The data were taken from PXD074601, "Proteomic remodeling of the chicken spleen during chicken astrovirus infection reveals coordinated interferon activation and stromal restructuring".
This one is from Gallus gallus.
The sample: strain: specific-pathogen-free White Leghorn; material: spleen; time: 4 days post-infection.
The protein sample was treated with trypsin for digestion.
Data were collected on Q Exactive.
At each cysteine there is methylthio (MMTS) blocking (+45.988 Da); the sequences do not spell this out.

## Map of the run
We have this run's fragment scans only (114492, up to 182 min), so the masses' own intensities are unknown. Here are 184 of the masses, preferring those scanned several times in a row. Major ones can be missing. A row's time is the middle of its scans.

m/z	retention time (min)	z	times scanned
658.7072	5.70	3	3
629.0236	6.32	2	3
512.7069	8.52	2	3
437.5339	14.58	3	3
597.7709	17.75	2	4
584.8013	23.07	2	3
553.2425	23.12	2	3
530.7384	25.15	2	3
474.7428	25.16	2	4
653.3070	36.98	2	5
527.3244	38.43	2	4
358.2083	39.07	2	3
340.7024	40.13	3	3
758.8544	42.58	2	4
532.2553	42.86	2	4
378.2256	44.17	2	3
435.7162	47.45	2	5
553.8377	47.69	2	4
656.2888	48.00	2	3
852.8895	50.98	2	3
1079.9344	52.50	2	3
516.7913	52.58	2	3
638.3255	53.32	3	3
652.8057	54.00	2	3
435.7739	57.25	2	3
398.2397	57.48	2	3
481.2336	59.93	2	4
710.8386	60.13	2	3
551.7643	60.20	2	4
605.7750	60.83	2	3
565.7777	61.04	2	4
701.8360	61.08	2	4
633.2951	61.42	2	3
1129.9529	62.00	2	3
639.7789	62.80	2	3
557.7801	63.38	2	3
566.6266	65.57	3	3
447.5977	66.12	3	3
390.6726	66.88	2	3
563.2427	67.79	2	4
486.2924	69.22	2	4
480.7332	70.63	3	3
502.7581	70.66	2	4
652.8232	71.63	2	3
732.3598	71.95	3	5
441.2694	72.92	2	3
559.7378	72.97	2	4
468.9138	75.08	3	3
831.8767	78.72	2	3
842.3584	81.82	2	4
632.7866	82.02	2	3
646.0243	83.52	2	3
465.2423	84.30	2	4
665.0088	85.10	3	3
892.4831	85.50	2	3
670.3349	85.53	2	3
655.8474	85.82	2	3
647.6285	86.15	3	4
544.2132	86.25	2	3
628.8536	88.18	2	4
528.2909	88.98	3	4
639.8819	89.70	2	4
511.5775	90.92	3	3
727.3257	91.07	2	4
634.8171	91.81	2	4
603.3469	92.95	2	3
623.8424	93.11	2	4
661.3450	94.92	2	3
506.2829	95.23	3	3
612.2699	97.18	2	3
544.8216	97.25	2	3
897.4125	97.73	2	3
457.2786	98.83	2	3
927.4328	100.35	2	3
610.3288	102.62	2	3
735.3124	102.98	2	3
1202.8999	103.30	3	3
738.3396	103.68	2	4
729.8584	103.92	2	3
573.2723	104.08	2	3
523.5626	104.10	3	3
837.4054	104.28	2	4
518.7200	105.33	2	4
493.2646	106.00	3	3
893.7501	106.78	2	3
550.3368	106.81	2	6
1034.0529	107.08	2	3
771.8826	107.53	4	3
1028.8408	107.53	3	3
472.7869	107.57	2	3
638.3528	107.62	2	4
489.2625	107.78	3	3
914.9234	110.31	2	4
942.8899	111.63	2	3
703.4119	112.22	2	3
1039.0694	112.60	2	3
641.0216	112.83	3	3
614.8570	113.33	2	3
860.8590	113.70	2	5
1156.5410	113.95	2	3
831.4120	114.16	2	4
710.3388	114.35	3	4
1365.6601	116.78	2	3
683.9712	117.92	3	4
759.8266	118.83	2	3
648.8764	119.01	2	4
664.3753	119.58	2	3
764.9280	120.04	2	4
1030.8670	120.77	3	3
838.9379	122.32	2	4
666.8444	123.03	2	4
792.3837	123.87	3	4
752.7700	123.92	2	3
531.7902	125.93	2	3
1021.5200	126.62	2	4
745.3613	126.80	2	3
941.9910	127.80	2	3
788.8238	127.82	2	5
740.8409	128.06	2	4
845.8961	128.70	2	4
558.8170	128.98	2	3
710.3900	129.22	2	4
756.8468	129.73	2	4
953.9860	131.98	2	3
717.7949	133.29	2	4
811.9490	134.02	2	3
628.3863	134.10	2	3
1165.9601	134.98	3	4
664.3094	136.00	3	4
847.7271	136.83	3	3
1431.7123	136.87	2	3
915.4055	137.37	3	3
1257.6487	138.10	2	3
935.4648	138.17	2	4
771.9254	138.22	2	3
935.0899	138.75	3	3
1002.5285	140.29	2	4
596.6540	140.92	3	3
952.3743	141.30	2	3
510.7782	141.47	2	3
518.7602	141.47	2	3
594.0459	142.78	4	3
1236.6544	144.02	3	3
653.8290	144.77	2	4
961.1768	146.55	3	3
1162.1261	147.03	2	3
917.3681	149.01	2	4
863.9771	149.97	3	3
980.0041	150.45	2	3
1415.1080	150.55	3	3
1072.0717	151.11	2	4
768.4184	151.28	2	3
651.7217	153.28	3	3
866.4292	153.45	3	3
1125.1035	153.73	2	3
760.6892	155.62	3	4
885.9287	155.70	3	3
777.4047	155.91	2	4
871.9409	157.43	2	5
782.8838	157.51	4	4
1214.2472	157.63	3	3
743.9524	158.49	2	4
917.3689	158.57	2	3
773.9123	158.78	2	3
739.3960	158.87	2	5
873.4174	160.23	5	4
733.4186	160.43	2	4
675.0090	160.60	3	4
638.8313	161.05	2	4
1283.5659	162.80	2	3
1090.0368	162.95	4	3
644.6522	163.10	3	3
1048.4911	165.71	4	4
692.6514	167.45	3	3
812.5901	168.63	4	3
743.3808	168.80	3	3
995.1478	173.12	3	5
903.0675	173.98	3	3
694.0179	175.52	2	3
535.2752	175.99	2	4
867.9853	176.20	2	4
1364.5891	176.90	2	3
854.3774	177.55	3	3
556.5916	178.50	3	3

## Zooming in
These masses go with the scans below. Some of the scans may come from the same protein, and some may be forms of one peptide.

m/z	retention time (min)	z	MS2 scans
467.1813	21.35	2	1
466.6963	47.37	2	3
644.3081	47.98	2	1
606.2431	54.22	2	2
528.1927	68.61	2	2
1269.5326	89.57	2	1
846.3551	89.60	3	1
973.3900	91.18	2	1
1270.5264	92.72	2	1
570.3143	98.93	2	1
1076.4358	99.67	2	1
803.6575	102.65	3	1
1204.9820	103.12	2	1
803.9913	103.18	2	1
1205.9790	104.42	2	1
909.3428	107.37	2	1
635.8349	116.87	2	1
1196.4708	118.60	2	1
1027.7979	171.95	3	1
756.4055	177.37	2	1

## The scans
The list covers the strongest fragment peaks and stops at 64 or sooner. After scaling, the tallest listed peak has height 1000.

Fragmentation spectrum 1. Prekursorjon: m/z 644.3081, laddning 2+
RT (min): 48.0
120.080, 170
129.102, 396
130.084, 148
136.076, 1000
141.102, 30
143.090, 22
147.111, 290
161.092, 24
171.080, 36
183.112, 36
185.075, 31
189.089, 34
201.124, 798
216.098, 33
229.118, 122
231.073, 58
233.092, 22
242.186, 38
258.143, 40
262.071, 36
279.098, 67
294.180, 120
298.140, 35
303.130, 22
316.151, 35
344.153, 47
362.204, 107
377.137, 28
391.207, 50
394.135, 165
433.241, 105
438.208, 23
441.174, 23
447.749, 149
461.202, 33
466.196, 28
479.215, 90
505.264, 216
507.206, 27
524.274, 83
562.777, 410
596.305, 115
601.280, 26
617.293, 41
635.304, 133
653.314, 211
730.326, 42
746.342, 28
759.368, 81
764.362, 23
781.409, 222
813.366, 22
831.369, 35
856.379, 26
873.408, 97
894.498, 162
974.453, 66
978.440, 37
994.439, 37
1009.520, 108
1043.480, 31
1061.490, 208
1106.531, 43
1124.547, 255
Interpretation: YN[Deamidated]DLKEETFK
Posterior probability: 99%
Source protein: Albumin (ALB, P19121)
Assigned peaks: 147.11 y1; 294.18 y2; 524.27 y4; 653.31 y5; 781.41 y6; 391.21 y6 2+; 894.50 y7; 447.75 y7 2+; 1009.52 y8; 505.26 y8 2+; 1124.55 y9; 562.78 y9 2+; 279.10 b2; 507.21 b4; 635.30 b5; 994.44 b8; 129.10 y1-H2O; 1106.53 y9-H2O; 262.07 b2-NH3; 617.29 b5-H2O; 746.34 b6-H2O; 479.22 a4; 201.12 internal DL-CO; 229.12 internal DL; 242.19 internal LK; 258.14 internal KE; 120.08 imm(F); 136.08 imm(Y)

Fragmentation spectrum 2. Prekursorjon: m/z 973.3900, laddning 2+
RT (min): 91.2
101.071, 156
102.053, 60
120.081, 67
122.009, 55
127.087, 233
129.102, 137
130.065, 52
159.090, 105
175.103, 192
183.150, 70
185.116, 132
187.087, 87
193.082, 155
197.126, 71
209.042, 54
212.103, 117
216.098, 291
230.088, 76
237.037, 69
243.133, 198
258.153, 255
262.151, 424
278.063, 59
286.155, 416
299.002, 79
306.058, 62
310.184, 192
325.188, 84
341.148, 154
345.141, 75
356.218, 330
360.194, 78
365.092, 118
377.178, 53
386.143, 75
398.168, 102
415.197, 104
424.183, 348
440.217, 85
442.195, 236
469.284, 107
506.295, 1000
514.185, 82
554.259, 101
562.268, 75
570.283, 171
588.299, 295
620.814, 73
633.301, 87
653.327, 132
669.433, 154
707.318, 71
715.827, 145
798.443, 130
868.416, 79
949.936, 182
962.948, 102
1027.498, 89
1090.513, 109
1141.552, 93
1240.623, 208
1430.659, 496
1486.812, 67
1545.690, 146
Interpretation: KQETTPINDNVSQCCSS
Posterior probability: 90%
Source protein: a variant or close relative of Albumin (ALB, P19121)
Assigned peaks: 193.08 y2; 588.30 b5; 798.44 b7; 1027.50 b9; 1141.55 b10; 1240.62 b11; 620.81 b11 2+; 570.28 b5-H2O; 562.27 b10-H2O 2+; 101.07 imm(Q)

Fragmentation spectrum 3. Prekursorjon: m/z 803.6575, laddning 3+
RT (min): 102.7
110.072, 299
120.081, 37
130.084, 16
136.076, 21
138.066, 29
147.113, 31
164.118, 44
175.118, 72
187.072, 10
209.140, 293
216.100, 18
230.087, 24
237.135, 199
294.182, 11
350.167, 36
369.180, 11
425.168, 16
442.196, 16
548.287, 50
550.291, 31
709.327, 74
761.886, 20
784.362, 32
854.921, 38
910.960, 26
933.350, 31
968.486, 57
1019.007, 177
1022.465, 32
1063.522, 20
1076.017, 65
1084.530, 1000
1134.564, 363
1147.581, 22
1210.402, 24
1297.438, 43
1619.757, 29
Interpretation: QETTPINDNVSQCCSSSYANR
Posterior probability: 90%
Source protein: a variant or close relative of Albumin (ALB, P19121)
Assigned peaks: 175.12 y1; 784.36 y7; 933.35 y8; 1210.40 y10; 1297.44 y11; 442.20 b4-H2O; 136.08 imm(Y)

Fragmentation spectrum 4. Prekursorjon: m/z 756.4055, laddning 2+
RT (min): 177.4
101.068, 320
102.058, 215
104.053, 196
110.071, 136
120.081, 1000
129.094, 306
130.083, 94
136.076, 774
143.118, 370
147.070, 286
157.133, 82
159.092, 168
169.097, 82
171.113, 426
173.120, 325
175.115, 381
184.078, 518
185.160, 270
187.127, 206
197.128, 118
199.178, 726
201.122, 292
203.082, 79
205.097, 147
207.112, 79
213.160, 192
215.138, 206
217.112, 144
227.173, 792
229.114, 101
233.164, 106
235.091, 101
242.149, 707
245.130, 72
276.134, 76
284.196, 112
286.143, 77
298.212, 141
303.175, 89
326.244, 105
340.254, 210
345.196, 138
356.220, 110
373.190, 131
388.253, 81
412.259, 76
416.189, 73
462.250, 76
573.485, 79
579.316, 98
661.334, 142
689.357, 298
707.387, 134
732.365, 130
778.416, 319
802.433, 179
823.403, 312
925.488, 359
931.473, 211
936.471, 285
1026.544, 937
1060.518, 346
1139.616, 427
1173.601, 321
Interpretation: AVAMITFAQYLQR
Posterior probability: 99%
Source protein: Albumin (ALB, P19121)
Assigned peaks: 303.18 y2; 579.32 y4; 707.39 y5; 778.42 y6; 925.49 y7; 1026.54 y8; 1139.62 y9; 171.11 b2; 242.15 b3; 373.19 b4; 143.12 a2; 345.20 a4; 104.05 imm(M); 120.08 imm(F); 136.08 imm(Y)

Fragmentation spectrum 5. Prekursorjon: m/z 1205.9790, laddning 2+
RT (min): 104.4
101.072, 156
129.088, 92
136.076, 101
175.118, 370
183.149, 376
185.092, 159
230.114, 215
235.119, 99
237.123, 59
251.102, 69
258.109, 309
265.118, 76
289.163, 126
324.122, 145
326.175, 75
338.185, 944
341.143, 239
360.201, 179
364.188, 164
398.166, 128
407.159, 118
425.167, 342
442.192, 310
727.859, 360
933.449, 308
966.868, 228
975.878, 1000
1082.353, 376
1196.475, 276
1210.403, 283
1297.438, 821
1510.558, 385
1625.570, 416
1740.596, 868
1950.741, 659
Interpretation: QETTPIN[Deamidated]DNVSQCCSSSYANR with an M+1 precursor
Posterior probability: 90%
Source protein: a variant or close relative of Albumin (ALB, P19121)
Assigned peaks: 175.12 y1; 289.16 y2; 360.20 y3; 1082.35 y9; 1210.40 y10; 1297.44 y11; 1510.56 y13; 1625.57 y14; 1740.60 y15; 1950.74 y17; 975.88 y17 2+; 258.11 b2; 966.87 y17-H2O 2+; 341.14 b3-H2O; 442.19 b4-H2O; 101.07 a1; 230.11 a2; 1196.48 p-H2O 2+; 251.10 internal SY; 425.17 internal SSSY; 136.08 imm(Y)

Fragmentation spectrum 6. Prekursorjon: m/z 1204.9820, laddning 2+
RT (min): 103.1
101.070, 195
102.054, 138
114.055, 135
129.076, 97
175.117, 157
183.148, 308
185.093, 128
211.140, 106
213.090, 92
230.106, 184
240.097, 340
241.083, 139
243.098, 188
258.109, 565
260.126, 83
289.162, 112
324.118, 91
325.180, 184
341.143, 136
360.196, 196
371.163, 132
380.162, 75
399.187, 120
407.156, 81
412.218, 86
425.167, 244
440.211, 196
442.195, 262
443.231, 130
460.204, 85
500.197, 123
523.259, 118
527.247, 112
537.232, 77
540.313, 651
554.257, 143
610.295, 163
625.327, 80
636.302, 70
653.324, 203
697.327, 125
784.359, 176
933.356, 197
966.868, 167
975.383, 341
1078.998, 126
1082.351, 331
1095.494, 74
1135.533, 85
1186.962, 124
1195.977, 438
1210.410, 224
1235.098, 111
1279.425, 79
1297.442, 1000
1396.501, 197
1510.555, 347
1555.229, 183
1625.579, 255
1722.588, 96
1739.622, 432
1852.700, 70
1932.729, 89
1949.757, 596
The same neutral mass as scan 3, at another charge and at about the same time. Shared peaks include scan 3's y1, y7, y8, y10 and y11.
Interpretation: QETTPINDNVSQCCSSSYANR
Posterior probability: 99%
Source protein: a variant or close relative of Albumin (ALB, P19121)
Assigned peaks: 175.12 y1; 289.16 y2; 360.20 y3; 523.26 y4; 610.30 y5; 697.33 y6; 784.36 y7; 933.36 y8; 1082.35 y9; 1210.41 y10; 1297.44 y11; 1396.50 y12; 1510.56 y13; 1739.62 y15; 1852.70 y16; 1949.76 y17; 975.38 y17 2+; 258.11 b2; 460.20 b4; 1279.43 y11-H2O; 1722.59 y15-NH3; 1932.73 y17-NH3; 966.87 y17-NH3 2+; 240.10 b2-H2O; 241.08 b2-NH3; 341.14 b3-H2O; 442.20 b4-H2O; 1095.49 b10-NH3; 101.07 a1; 1195.98 p-H2O 2+; 425.17 internal SSSY; 440.21 internal PIND; 554.26 internal PINDN; 653.32 internal PINDNV; 102.05 imm(E)

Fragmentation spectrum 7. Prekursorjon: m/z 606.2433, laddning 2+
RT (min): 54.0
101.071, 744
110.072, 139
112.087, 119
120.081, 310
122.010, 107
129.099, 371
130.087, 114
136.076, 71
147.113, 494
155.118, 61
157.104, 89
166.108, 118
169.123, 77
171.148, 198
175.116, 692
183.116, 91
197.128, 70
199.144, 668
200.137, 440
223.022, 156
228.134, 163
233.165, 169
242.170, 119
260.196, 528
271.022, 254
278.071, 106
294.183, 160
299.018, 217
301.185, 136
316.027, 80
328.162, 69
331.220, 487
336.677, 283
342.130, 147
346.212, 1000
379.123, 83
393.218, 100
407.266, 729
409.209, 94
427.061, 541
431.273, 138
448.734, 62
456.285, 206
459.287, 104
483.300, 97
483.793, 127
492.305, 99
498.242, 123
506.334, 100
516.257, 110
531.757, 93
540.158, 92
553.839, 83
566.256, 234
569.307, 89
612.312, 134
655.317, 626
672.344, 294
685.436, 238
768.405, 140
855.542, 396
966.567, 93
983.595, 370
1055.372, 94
Interpretation: CCQLPEDRR
Posterior probability: 99%
Source protein: a variant or close relative of Albumin (ALB, P19121)
Assigned peaks: 331.22 y2; 672.34 y5; 336.68 y5 2+; 393.22 y6 2+; 427.06 b3; 655.32 y5-NH3; 328.16 y5-NH3 2+; 768.41 y6-NH3; 448.73 y7-NH3 2+; 122.01 a1; 342.13 internal PED; 101.07 imm(Q); 112.09 imm(R-NH3)

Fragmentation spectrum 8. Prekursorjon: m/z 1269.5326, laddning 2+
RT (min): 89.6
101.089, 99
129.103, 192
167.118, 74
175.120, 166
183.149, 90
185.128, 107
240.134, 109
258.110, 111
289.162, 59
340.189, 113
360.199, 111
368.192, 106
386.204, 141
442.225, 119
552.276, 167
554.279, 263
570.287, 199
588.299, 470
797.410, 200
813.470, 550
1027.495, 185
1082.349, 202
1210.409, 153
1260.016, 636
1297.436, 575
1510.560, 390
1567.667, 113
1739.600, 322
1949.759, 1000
Interpretation: KQETTPINDNVSQCCSSSYANR with an M+1 precursor
Posterior probability: 90%
Source protein: a variant or close relative of Albumin (ALB, P19121)
Assigned peaks: 175.12 y1; 289.16 y2; 360.20 y3; 1082.35 y9; 1210.41 y10; 1297.44 y11; 1510.56 y13; 1739.60 y15; 1949.76 y17; 386.20 b3; 588.30 b5; 1027.50 b9; 240.13 b2-NH3; 368.19 b3-H2O; 570.29 b5-H2O; 1260.02 p-H2O 2+; 258.11 internal QE

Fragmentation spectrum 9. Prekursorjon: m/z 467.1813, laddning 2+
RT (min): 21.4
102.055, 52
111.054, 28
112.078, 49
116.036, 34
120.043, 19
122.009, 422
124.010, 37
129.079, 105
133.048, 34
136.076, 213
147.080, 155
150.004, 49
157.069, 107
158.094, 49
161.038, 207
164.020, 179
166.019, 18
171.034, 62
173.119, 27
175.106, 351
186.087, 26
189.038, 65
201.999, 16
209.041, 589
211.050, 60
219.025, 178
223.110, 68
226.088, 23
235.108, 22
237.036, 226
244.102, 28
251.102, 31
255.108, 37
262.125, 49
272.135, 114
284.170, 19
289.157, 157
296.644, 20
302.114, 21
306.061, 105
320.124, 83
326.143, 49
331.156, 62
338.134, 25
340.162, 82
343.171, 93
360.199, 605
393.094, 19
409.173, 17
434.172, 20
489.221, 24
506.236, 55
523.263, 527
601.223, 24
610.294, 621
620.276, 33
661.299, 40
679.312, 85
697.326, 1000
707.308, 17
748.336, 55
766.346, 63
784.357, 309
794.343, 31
Compared with scan 6, the neutral mass is about 1475.60 Da lighter. The peaks in common include scan 6's y3, y4, y5, y6 and y7.
Interpretation: CSSSYANR
Posterior probability: 99%
Source protein: a variant or close relative of Albumin (ALB, P19121)
Assigned peaks: 360.20 y3; 523.26 y4; 610.29 y5; 697.33 y6; 784.36 y7; 237.04 b2; 158.09 y1-NH3; 272.14 y2-NH3; 343.17 y3-NH3; 506.24 y4-NH3; 296.64 y5-H2O 2+; 679.31 y6-H2O; 340.16 y6-H2O 2+; 766.35 y7-H2O; 219.03 b2-H2O; 306.06 b3-H2O; 393.09 b4-H2O; 122.01 a1; 209.04 a2; 186.09 internal AN; 235.11 internal YA; 251.10 internal SY; 320.12 internal SSY-H2O; 338.13 internal SSY; 409.17 internal SSYA; 136.08 imm(Y)

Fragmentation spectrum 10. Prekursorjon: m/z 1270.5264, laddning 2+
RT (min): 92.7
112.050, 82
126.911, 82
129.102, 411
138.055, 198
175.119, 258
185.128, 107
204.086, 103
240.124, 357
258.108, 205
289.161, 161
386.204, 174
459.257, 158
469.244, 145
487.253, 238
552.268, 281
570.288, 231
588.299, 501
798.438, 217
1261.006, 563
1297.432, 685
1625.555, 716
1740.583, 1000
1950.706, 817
Interpretation: KQETTPIN[Deamidated]DNVSQCCSSSYANR with an M+2 precursor
Posterior probability: 45%
Next best: KQETTPINDN[Deamidated]VSQCCSSSYANR with an M+2 precursor (40%); something else (15%)
Source protein: a variant or close relative of Albumin (ALB, P19121)
Assigned peaks, assuming the first: 175.12 y1; 289.16 y2; 1297.43 y11; 1625.56 y14; 1740.58 y15; 1950.71 y17; 386.20 b3; 487.25 b4; 588.30 b5; 798.44 b7; 469.24 b4-H2O; 570.29 b5-H2O; 459.26 a4; 1261.01 p-NH3 2+; 258.11 internal QE

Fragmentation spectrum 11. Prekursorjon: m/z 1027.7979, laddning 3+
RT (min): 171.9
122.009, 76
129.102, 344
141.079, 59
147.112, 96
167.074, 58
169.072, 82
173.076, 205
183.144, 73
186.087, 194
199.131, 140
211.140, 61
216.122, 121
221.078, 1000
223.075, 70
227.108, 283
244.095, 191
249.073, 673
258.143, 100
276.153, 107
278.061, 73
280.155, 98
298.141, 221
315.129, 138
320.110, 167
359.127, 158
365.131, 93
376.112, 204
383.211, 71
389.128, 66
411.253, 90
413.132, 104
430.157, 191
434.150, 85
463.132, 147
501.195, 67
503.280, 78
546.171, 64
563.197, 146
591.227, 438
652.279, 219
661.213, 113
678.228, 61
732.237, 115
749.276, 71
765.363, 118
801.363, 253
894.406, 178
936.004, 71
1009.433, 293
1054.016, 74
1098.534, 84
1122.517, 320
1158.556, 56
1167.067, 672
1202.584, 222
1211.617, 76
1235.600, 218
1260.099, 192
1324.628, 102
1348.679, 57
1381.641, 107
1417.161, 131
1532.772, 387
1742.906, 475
Interpretation: CVANEDAPECSKPLPSIILDEICQVEK
Posterior probability: 99%
Source protein: Albumin (ALB, P19121)
Assigned peaks: 147.11 y1; 276.15 y2; 503.28 y4; 652.28 y5; 765.36 y6; 894.41 y7; 1009.43 y8; 1122.52 y9; 1235.60 y10; 1348.68 y11; 1532.77 y13; 1742.91 y15; 936.00 y16 2+; 1054.02 y18 2+; 1167.07 y20 2+; 1202.58 y21 2+; 1260.10 y22 2+; 1324.63 y23 2+; 1381.64 y24 2+; 1417.16 y25 2+; 249.07 b2; 320.11 b3; 434.15 b4; 563.20 b5; 678.23 b6; 129.10 y1-H2O; 258.14 y2-H2O; 1158.56 y20-NH3 2+; 546.17 b5-NH3; 732.24 b7-NH3; 122.01 a1; 221.08 a2; 186.09 internal AN; 244.10 internal NE; 278.06 internal CQ; 298.14 internal APE; 315.13 internal ANE; 365.13 internal CSK; 430.16 internal ANED; 463.13 internal PECS; 591.23 internal PECSK

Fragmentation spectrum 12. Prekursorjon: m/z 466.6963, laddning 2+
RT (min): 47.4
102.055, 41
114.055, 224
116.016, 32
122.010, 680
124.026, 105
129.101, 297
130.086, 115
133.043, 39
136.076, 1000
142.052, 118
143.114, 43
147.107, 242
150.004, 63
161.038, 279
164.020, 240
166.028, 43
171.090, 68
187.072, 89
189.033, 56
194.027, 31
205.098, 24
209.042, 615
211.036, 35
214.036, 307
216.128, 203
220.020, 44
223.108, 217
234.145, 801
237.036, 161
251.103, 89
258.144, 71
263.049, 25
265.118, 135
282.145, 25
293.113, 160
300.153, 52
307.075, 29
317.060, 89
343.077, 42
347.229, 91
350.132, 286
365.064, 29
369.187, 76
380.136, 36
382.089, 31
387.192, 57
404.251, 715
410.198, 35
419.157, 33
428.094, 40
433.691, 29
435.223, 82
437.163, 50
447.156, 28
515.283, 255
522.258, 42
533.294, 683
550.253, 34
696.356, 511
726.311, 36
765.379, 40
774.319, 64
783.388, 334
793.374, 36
Interpretation: CSYEGLSK
Posterior probability: 99%
Source protein: Albumin (ALB, P19121)
Assigned peaks: 234.15 y2; 347.23 y3; 404.25 y4; 533.29 y5; 696.36 y6; 783.39 y7; 237.04 b2; 129.10 y1-H2O; 130.09 y1-NH3; 515.28 y5-H2O; 258.14 y5-H2O 2+; 765.38 y7-H2O; 382.09 b3-H2O; 122.01 a1; 209.04 a2; 187.07 internal EG; 223.11 internal SY-CO; 251.10 internal SY; 265.12 internal YE-CO; 282.15 internal EGL-H2O; 293.11 internal YE; 300.15 internal EGL; 350.13 internal YEG; 437.16 internal SYEG; 102.06 imm(E); 136.08 imm(Y)

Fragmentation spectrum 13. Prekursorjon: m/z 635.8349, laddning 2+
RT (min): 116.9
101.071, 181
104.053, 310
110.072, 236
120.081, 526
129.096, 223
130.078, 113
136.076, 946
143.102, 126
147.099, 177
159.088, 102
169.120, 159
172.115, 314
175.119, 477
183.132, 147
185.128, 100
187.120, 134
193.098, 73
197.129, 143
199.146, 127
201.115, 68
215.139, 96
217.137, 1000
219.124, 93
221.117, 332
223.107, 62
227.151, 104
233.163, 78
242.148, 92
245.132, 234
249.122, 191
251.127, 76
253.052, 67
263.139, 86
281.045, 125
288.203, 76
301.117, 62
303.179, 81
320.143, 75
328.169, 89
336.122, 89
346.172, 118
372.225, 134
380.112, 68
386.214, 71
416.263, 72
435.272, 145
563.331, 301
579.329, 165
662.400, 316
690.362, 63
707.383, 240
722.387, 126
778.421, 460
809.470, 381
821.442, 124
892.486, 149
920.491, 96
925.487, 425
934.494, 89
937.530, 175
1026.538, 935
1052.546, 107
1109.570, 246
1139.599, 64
Against scan 4, the neutral mass is about 241.14 Da lighter. The peaks in common include scan 4's y2, y4, y5, y6, y7 and y8.
Interpretation: MITFAQYLQR
Posterior probability: 99%
Source protein: Albumin (ALB, P19121)
Assigned peaks: 175.12 y1; 303.18 y2; 416.26 y3; 579.33 y4; 707.38 y5; 778.42 y6; 925.49 y7; 1026.54 y8; 245.13 b2; 690.36 y5-NH3; 328.17 b3-H2O; 217.14 a2; 197.13 internal IT-H2O; 215.14 internal IT; 242.15 internal LQ; 249.12 internal TF; 101.07 imm(Q); 104.05 imm(M); 120.08 imm(F); 136.08 imm(Y)
Apparently also in the isolation window: YGDQFVQFLR, 2+, precursor 636.82. Ions: 288.20 y2; 336.12 b3; 435.27 y3; 563.33 y4; 662.40 y5; 809.47 y6; 937.53 y7; 1052.55 y8; 1109.57 y9

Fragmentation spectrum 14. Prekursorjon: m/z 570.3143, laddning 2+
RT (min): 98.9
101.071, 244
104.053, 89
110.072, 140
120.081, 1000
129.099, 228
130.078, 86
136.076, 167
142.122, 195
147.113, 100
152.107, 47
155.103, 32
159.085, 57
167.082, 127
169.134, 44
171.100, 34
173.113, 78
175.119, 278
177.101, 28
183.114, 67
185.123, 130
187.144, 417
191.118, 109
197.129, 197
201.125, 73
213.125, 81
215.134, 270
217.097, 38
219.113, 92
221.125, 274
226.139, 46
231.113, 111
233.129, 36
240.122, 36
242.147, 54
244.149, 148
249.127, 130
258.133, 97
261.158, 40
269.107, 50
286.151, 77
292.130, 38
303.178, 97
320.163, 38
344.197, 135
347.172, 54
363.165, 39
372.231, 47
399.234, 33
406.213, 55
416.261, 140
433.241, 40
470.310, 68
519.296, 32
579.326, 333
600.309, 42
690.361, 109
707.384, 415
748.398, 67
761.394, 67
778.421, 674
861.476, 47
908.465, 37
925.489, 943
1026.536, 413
Relative to scan 13, this peptide measures about 131.04 Da lighter. Shared peaks include scan 13's y1, y2, y3, y4, y5, y6, y7 and y8.
Interpretation: ITFAQYLQR
Posterior probability: 99%
Source protein: Albumin (ALB, P19121)
Assigned peaks: 175.12 y1; 303.18 y2; 416.26 y3; 579.33 y4; 707.38 y5; 778.42 y6; 925.49 y7; 1026.54 y8; 433.24 b4; 286.15 y2-NH3; 399.23 y3-NH3; 690.36 y5-NH3; 761.39 y6-NH3; 908.47 y7-NH3; 197.13 b2-H2O; 344.20 b3-H2O; 187.14 a2; 191.12 internal FA-CO; 219.11 internal FA; 292.13 internal QY; 320.16 internal TFA; 347.17 internal FAQ; 363.17 internal AQY; 101.07 imm(Q); 120.08 imm(F); 136.08 imm(Y)

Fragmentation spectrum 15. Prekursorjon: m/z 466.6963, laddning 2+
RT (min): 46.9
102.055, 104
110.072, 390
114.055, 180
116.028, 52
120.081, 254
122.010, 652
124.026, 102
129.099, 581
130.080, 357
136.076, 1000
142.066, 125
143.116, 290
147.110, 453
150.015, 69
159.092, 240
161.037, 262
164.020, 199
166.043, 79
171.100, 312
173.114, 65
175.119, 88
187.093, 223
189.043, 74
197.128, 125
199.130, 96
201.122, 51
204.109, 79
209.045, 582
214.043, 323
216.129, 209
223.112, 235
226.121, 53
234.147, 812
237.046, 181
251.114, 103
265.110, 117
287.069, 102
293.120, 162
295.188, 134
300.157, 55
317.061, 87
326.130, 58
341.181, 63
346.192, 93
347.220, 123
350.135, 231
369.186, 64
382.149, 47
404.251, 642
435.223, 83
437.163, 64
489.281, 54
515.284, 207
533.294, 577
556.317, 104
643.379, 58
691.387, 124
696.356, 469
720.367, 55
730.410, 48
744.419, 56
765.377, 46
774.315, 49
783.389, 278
Same precursor as scan 12. The peaks in common include that scan's y2, y4, y5, y6 and y7.
Interpretation: CSYEGLSK
Posterior probability: 99%
Source protein: Albumin (ALB, P19121)
Assigned peaks: 234.15 y2; 404.25 y4; 533.29 y5; 696.36 y6; 783.39 y7; 515.28 y5-H2O; 765.38 y7-H2O; 122.01 a1; 300.16 internal EGL; 350.14 internal YEG; 102.06 imm(E); 136.08 imm(Y)

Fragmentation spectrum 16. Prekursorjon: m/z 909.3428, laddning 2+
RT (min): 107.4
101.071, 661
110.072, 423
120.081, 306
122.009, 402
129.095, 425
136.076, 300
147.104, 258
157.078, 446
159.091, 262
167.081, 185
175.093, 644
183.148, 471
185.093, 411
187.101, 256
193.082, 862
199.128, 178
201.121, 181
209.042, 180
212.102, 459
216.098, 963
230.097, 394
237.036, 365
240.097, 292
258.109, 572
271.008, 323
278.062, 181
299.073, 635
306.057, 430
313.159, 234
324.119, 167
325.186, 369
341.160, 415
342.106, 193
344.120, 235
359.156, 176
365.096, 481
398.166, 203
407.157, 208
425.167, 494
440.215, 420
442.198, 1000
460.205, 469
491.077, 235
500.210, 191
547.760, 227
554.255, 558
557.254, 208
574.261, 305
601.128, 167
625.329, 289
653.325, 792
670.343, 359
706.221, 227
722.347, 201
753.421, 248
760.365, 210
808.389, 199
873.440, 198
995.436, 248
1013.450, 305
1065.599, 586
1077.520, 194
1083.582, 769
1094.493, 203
Against scan 2, the neutral mass is about 128.09 Da lighter. Recurring here: scan 2's y2. Moved by the same mass: scan 2's b5 to 460.21 (b4 here), b7 to 670.34 (b6 here), b10 to 1013.45 (b9 here).
Interpretation: QETTPINDNVSQCCSS
Posterior probability: 98%
Source protein: a variant or close relative of Albumin (ALB, P19121)
Assigned peaks: 193.08 y2; 491.08 y4; 258.11 b2; 359.16 b3; 460.21 b4; 557.25 b5; 670.34 b6; 1013.45 b9; 601.13 y5-H2O; 240.10 b2-H2O; 442.20 b4-H2O; 995.44 b9-H2O; 101.07 a1; 325.19 internal PIN; 344.12 internal NDN; 365.10 internal SQC; 440.22 internal PIND; 554.26 internal PINDN; 653.33 internal PINDNV

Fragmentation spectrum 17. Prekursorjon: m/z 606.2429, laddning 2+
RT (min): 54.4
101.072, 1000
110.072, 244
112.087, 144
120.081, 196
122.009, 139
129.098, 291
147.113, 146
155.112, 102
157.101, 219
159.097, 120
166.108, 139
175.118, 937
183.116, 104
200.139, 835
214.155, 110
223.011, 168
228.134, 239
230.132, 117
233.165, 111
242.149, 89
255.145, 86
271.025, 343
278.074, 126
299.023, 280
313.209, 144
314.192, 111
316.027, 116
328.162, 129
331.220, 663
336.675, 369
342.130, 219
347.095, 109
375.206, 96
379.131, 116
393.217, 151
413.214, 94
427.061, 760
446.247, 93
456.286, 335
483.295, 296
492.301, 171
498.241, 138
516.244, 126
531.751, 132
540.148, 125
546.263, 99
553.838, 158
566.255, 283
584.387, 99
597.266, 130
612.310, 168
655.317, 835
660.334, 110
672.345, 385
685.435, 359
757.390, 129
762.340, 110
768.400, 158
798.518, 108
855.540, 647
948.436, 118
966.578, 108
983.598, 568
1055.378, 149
The same precursor as scan 7 and at about the same time. The peaks in common include that scan's b3, y2, y5, y5 2+ and y6 2+.
Interpretation: CCQLPEDRR
Posterior probability: 99%
Source protein: a variant or close relative of Albumin (ALB, P19121)
Assigned peaks: 175.12 y1; 331.22 y2; 446.25 y3; 672.35 y5; 336.68 y5 2+; 393.22 y6 2+; 531.75 y8 2+; 427.06 b3; 540.15 b4; 313.21 y2-H2O; 314.19 y2-NH3; 655.32 y5-NH3; 328.16 y5-NH3 2+; 768.40 y6-NH3; 122.01 a1; 342.13 internal PED; 101.07 imm(Q); 112.09 imm(R-NH3)

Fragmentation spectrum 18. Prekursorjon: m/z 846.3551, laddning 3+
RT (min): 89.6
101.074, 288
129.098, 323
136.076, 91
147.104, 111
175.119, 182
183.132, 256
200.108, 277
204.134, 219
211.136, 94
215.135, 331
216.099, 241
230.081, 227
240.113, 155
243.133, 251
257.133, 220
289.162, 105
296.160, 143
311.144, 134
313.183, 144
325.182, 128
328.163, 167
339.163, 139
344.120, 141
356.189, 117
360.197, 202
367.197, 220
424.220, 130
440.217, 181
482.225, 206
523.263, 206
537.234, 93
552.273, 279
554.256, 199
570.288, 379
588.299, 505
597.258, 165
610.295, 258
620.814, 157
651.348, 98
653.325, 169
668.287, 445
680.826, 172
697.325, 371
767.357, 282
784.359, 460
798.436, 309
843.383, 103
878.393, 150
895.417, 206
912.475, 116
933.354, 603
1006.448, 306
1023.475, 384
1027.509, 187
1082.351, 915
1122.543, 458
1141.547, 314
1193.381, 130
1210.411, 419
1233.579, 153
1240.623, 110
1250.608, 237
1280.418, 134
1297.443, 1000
Compared with scan 3, this peptide measures about 128.09 Da heavier. Shared peaks include scan 3's y1, y7, y8, y10 and y11.
Interpretation: KQETTPINDNVSQCCSSSYANR
Posterior probability: 99%
Source protein: a variant or close relative of Albumin (ALB, P19121)
Assigned peaks: 175.12 y1; 289.16 y2; 360.20 y3; 523.26 y4; 610.30 y5; 697.33 y6; 784.36 y7; 933.35 y8; 1082.35 y9; 1210.41 y10; 1297.44 y11; 588.30 b5; 798.44 b7; 912.48 b8; 1027.51 b9; 1141.55 b10; 1240.62 b11; 620.81 b11 2+; 1193.38 y10-NH3; 1280.42 y11-NH3; 570.29 b5-H2O; 216.10 internal SQ; 344.12 internal NDN; 440.22 internal PIND; 554.26 internal PINDN; 653.33 internal PINDNV; 136.08 imm(Y)
Apparently also in the isolation window: ELAQQVQQVADDYGK, 2+, precursor 846.42. Ions: 204.13 y2; 243.13 b2; 367.20 y3; 482.23 y4; 668.29 y6; 767.36 y7; 895.42 y8; 1023.48 y9; 1122.54 y10; 1250.61 y11

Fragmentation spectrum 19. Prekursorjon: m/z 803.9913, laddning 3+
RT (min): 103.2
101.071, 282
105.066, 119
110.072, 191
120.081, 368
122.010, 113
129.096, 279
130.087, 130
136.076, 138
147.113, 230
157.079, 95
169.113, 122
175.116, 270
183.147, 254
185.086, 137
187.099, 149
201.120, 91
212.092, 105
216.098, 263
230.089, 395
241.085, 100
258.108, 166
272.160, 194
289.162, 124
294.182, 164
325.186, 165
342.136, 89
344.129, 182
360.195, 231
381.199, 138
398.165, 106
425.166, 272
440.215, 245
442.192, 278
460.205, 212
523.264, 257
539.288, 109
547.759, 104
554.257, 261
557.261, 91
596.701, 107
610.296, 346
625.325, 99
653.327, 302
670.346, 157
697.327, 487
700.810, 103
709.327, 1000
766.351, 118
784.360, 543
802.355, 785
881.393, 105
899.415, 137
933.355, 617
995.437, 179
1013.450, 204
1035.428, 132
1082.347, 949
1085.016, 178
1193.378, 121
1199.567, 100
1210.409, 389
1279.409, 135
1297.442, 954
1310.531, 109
Interpretation: QETTPINDNVSQCCSSSYANR with an M+1 precursor
Posterior probability: 99%
Source protein: a variant or close relative of Albumin (ALB, P19121)
Assigned peaks: 175.12 y1; 289.16 y2; 360.20 y3; 523.26 y4; 610.30 y5; 697.33 y6; 784.36 y7; 933.36 y8; 1082.35 y9; 1210.41 y10; 1297.44 y11; 258.11 b2; 460.21 b4; 557.26 b5; 670.35 b6; 899.42 b8; 1013.45 b9; 1199.57 b11; 766.35 y7-H2O; 1193.38 y10-NH3; 596.70 y10-H2O 2+; 241.09 b2-NH3; 342.14 b3-NH3; 442.19 b4-H2O; 881.39 b8-H2O; 995.44 b9-H2O; 101.07 a1; 216.10 internal SQ; 325.19 internal PIN; 425.17 internal SSSY; 440.22 internal PIND; 554.26 internal PINDN; 653.33 internal PINDNV; 136.08 imm(Y)

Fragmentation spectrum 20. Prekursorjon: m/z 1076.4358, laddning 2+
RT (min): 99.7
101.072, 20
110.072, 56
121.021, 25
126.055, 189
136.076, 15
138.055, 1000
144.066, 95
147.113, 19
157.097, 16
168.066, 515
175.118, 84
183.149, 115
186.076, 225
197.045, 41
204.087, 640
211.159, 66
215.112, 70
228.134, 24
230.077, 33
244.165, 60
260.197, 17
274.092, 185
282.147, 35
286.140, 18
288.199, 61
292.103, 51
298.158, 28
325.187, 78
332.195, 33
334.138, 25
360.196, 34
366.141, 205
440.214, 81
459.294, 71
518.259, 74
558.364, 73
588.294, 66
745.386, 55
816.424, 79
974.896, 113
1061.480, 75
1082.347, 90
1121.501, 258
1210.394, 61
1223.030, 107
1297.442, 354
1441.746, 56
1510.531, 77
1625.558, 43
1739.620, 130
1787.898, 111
Relative to scan 6, this peptide measures about 257.09 Da lighter. Recurring here: scan 6's y1, y3, y9, y10, y11, y13 and y15.
Interpretation: TTPINDNVSQCCSSSYANR
Posterior probability: 90%
Source protein: a variant or close relative of Albumin (ALB, P19121)
Assigned peaks: 175.12 y1; 360.20 y3; 1082.35 y9; 1210.39 y10; 1297.44 y11; 1510.53 y13; 1625.56 y14; 1739.62 y15; 282.15 b3-H2O; 101.07 imm(Q); 136.08 imm(Y)

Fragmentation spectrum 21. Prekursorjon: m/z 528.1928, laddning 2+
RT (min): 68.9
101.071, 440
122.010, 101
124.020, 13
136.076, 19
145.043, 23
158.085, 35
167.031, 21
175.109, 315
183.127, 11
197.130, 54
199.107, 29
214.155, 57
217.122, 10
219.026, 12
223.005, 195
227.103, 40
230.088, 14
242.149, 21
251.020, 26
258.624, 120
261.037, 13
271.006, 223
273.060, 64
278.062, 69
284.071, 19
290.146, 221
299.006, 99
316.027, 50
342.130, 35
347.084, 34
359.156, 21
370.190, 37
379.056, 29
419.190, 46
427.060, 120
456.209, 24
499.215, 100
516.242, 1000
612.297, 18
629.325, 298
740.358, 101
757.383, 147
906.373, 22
Against scan 17, this peptide measures about 156.10 Da lighter. Shared peaks include that scan's b3. Shifted by that mass, divided by the ion's charge: scan 17's y3 to 290.15 (y2 here), y5 to 516.24 (y4 here), y5 2+ to 258.62 (y4 2+ here).
Interpretation: CCQLPEDR
Posterior probability: 99%
Source protein: a variant or close relative of Albumin (ALB, P19121)
Assigned peaks: 290.15 y2; 419.19 y3; 516.24 y4; 258.62 y4 2+; 629.33 y5; 757.38 y6; 906.37 y7; 427.06 b3; 499.22 y4-NH3; 612.30 y5-NH3; 740.36 y6-NH3; 370.19 y6-H2O 2+; 122.01 a1; 271.01 a2; 199.11 internal PE-CO; 214.16 internal QL-CO; 227.10 internal PE; 242.15 internal QL; 278.06 internal CQ; 342.13 internal PED; 101.07 imm(Q)

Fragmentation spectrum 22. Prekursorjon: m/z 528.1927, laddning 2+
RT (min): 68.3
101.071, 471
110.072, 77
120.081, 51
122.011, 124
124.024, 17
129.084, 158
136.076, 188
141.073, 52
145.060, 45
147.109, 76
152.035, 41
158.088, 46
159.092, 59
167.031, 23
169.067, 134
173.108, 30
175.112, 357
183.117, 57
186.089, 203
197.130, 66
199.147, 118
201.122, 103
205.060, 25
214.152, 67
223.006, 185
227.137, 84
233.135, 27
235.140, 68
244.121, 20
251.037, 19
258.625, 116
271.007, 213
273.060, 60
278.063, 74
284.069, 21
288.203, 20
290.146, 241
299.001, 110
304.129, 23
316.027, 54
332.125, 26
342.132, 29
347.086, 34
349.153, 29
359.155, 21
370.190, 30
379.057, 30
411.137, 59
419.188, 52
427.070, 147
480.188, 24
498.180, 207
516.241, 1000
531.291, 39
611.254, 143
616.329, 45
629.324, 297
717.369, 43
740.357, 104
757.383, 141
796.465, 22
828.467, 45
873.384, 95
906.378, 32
The same precursor as scan 21. Recurring here: that scan's y2, y3, y4, y4 2+, y5, y6 and y7.
Interpretation: CCQLPEDR
Posterior probability: 99%
Source protein: a variant or close relative of Albumin (ALB, P19121)
Assigned peaks: 290.15 y2; 419.19 y3; 516.24 y4; 258.63 y4 2+; 629.32 y5; 757.38 y6; 906.38 y7; 299.00 b2; 740.36 y6-NH3; 370.19 y6-H2O 2+; 122.01 a1; 271.01 a2; 342.13 internal PED; 101.07 imm(Q)

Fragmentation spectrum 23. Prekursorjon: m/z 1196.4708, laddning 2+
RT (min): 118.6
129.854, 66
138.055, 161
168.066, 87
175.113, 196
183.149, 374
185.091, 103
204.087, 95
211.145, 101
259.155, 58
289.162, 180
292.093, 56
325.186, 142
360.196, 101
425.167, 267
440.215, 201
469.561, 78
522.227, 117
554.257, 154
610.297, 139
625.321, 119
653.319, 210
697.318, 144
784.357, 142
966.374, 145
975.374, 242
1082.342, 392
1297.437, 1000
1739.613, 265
Compared with scan 6, the neutral mass is about 17.02 Da lighter. Shared peaks include scan 6's y3, y5, y6, y7, y9, y11, y15 and y17 2+.
Interpretation: [Gln->pyro-Glu]-QETTPINDNVSQCCSSSYANR
Posterior probability: 90%
Source protein: a variant or close relative of Albumin (ALB, P19121)
Assigned peaks: 289.16 y2; 360.20 y3; 610.30 y5; 697.32 y6; 784.36 y7; 1082.34 y9; 1297.44 y11; 1739.61 y15; 975.37 y17 2+; 653.32 b6; 966.37 y17-H2O 2+; 425.17 b4-H2O; 522.23 b5-H2O; 183.15 internal PI-CO; 211.15 internal PI; 325.19 internal PIN; 440.22 internal PIND; 554.26 internal PINDN

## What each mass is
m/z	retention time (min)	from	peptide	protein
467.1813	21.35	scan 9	CSSSYANR	a variant or close relative of ALB
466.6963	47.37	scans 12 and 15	CSYEGLSK	ALB
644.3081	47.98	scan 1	YN[Deamidated]DLKEETFK	ALB
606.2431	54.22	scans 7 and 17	CCQLPEDRR	a variant or close relative of ALB
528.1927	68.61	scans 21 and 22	CCQLPEDR	a variant or close relative of ALB
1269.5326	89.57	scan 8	KQETTPINDNVSQCCSSSYANR with an M+1 precursor	a variant or close relative of ALB
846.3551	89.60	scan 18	KQETTPINDNVSQCCSSSYANR	a variant or close relative of ALB
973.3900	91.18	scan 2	KQETTPINDNVSQCCSS	a variant or close relative of ALB
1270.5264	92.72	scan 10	KQETTPIN[Deamidated]DNVSQCCSSSYANR with an M+2 precursor (uncertain)	a variant or close relative of ALB
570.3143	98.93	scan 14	ITFAQYLQR	ALB
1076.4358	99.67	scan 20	TTPINDNVSQCCSSSYANR	a variant or close relative of ALB
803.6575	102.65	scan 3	QETTPINDNVSQCCSSSYANR	a variant or close relative of ALB
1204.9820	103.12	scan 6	QETTPINDNVSQCCSSSYANR	a variant or close relative of ALB
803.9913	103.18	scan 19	QETTPINDNVSQCCSSSYANR with an M+1 precursor	a variant or close relative of ALB
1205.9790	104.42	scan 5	QETTPIN[Deamidated]DNVSQCCSSSYANR with an M+1 precursor	a variant or close relative of ALB
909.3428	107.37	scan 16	QETTPINDNVSQCCSS	a variant or close relative of ALB
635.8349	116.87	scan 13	MITFAQYLQR	ALB
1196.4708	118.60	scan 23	[Gln->pyro-Glu]-QETTPINDNVSQCCSSSYANR	a variant or close relative of ALB
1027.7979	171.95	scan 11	CVANEDAPECSKPLPSIILDEICQVEK	ALB
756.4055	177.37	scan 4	AVAMITFAQYLQR	ALB

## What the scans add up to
- Scans 1, 2, 3, 4, 5, 6, 7, 8, 9, 10, 11, 12, 13, 14, 15, 16, 17, 18, 19, 20, 21, 22 and 23: 14 peptides of Albumin (ALB, P19121) or of its close relatives.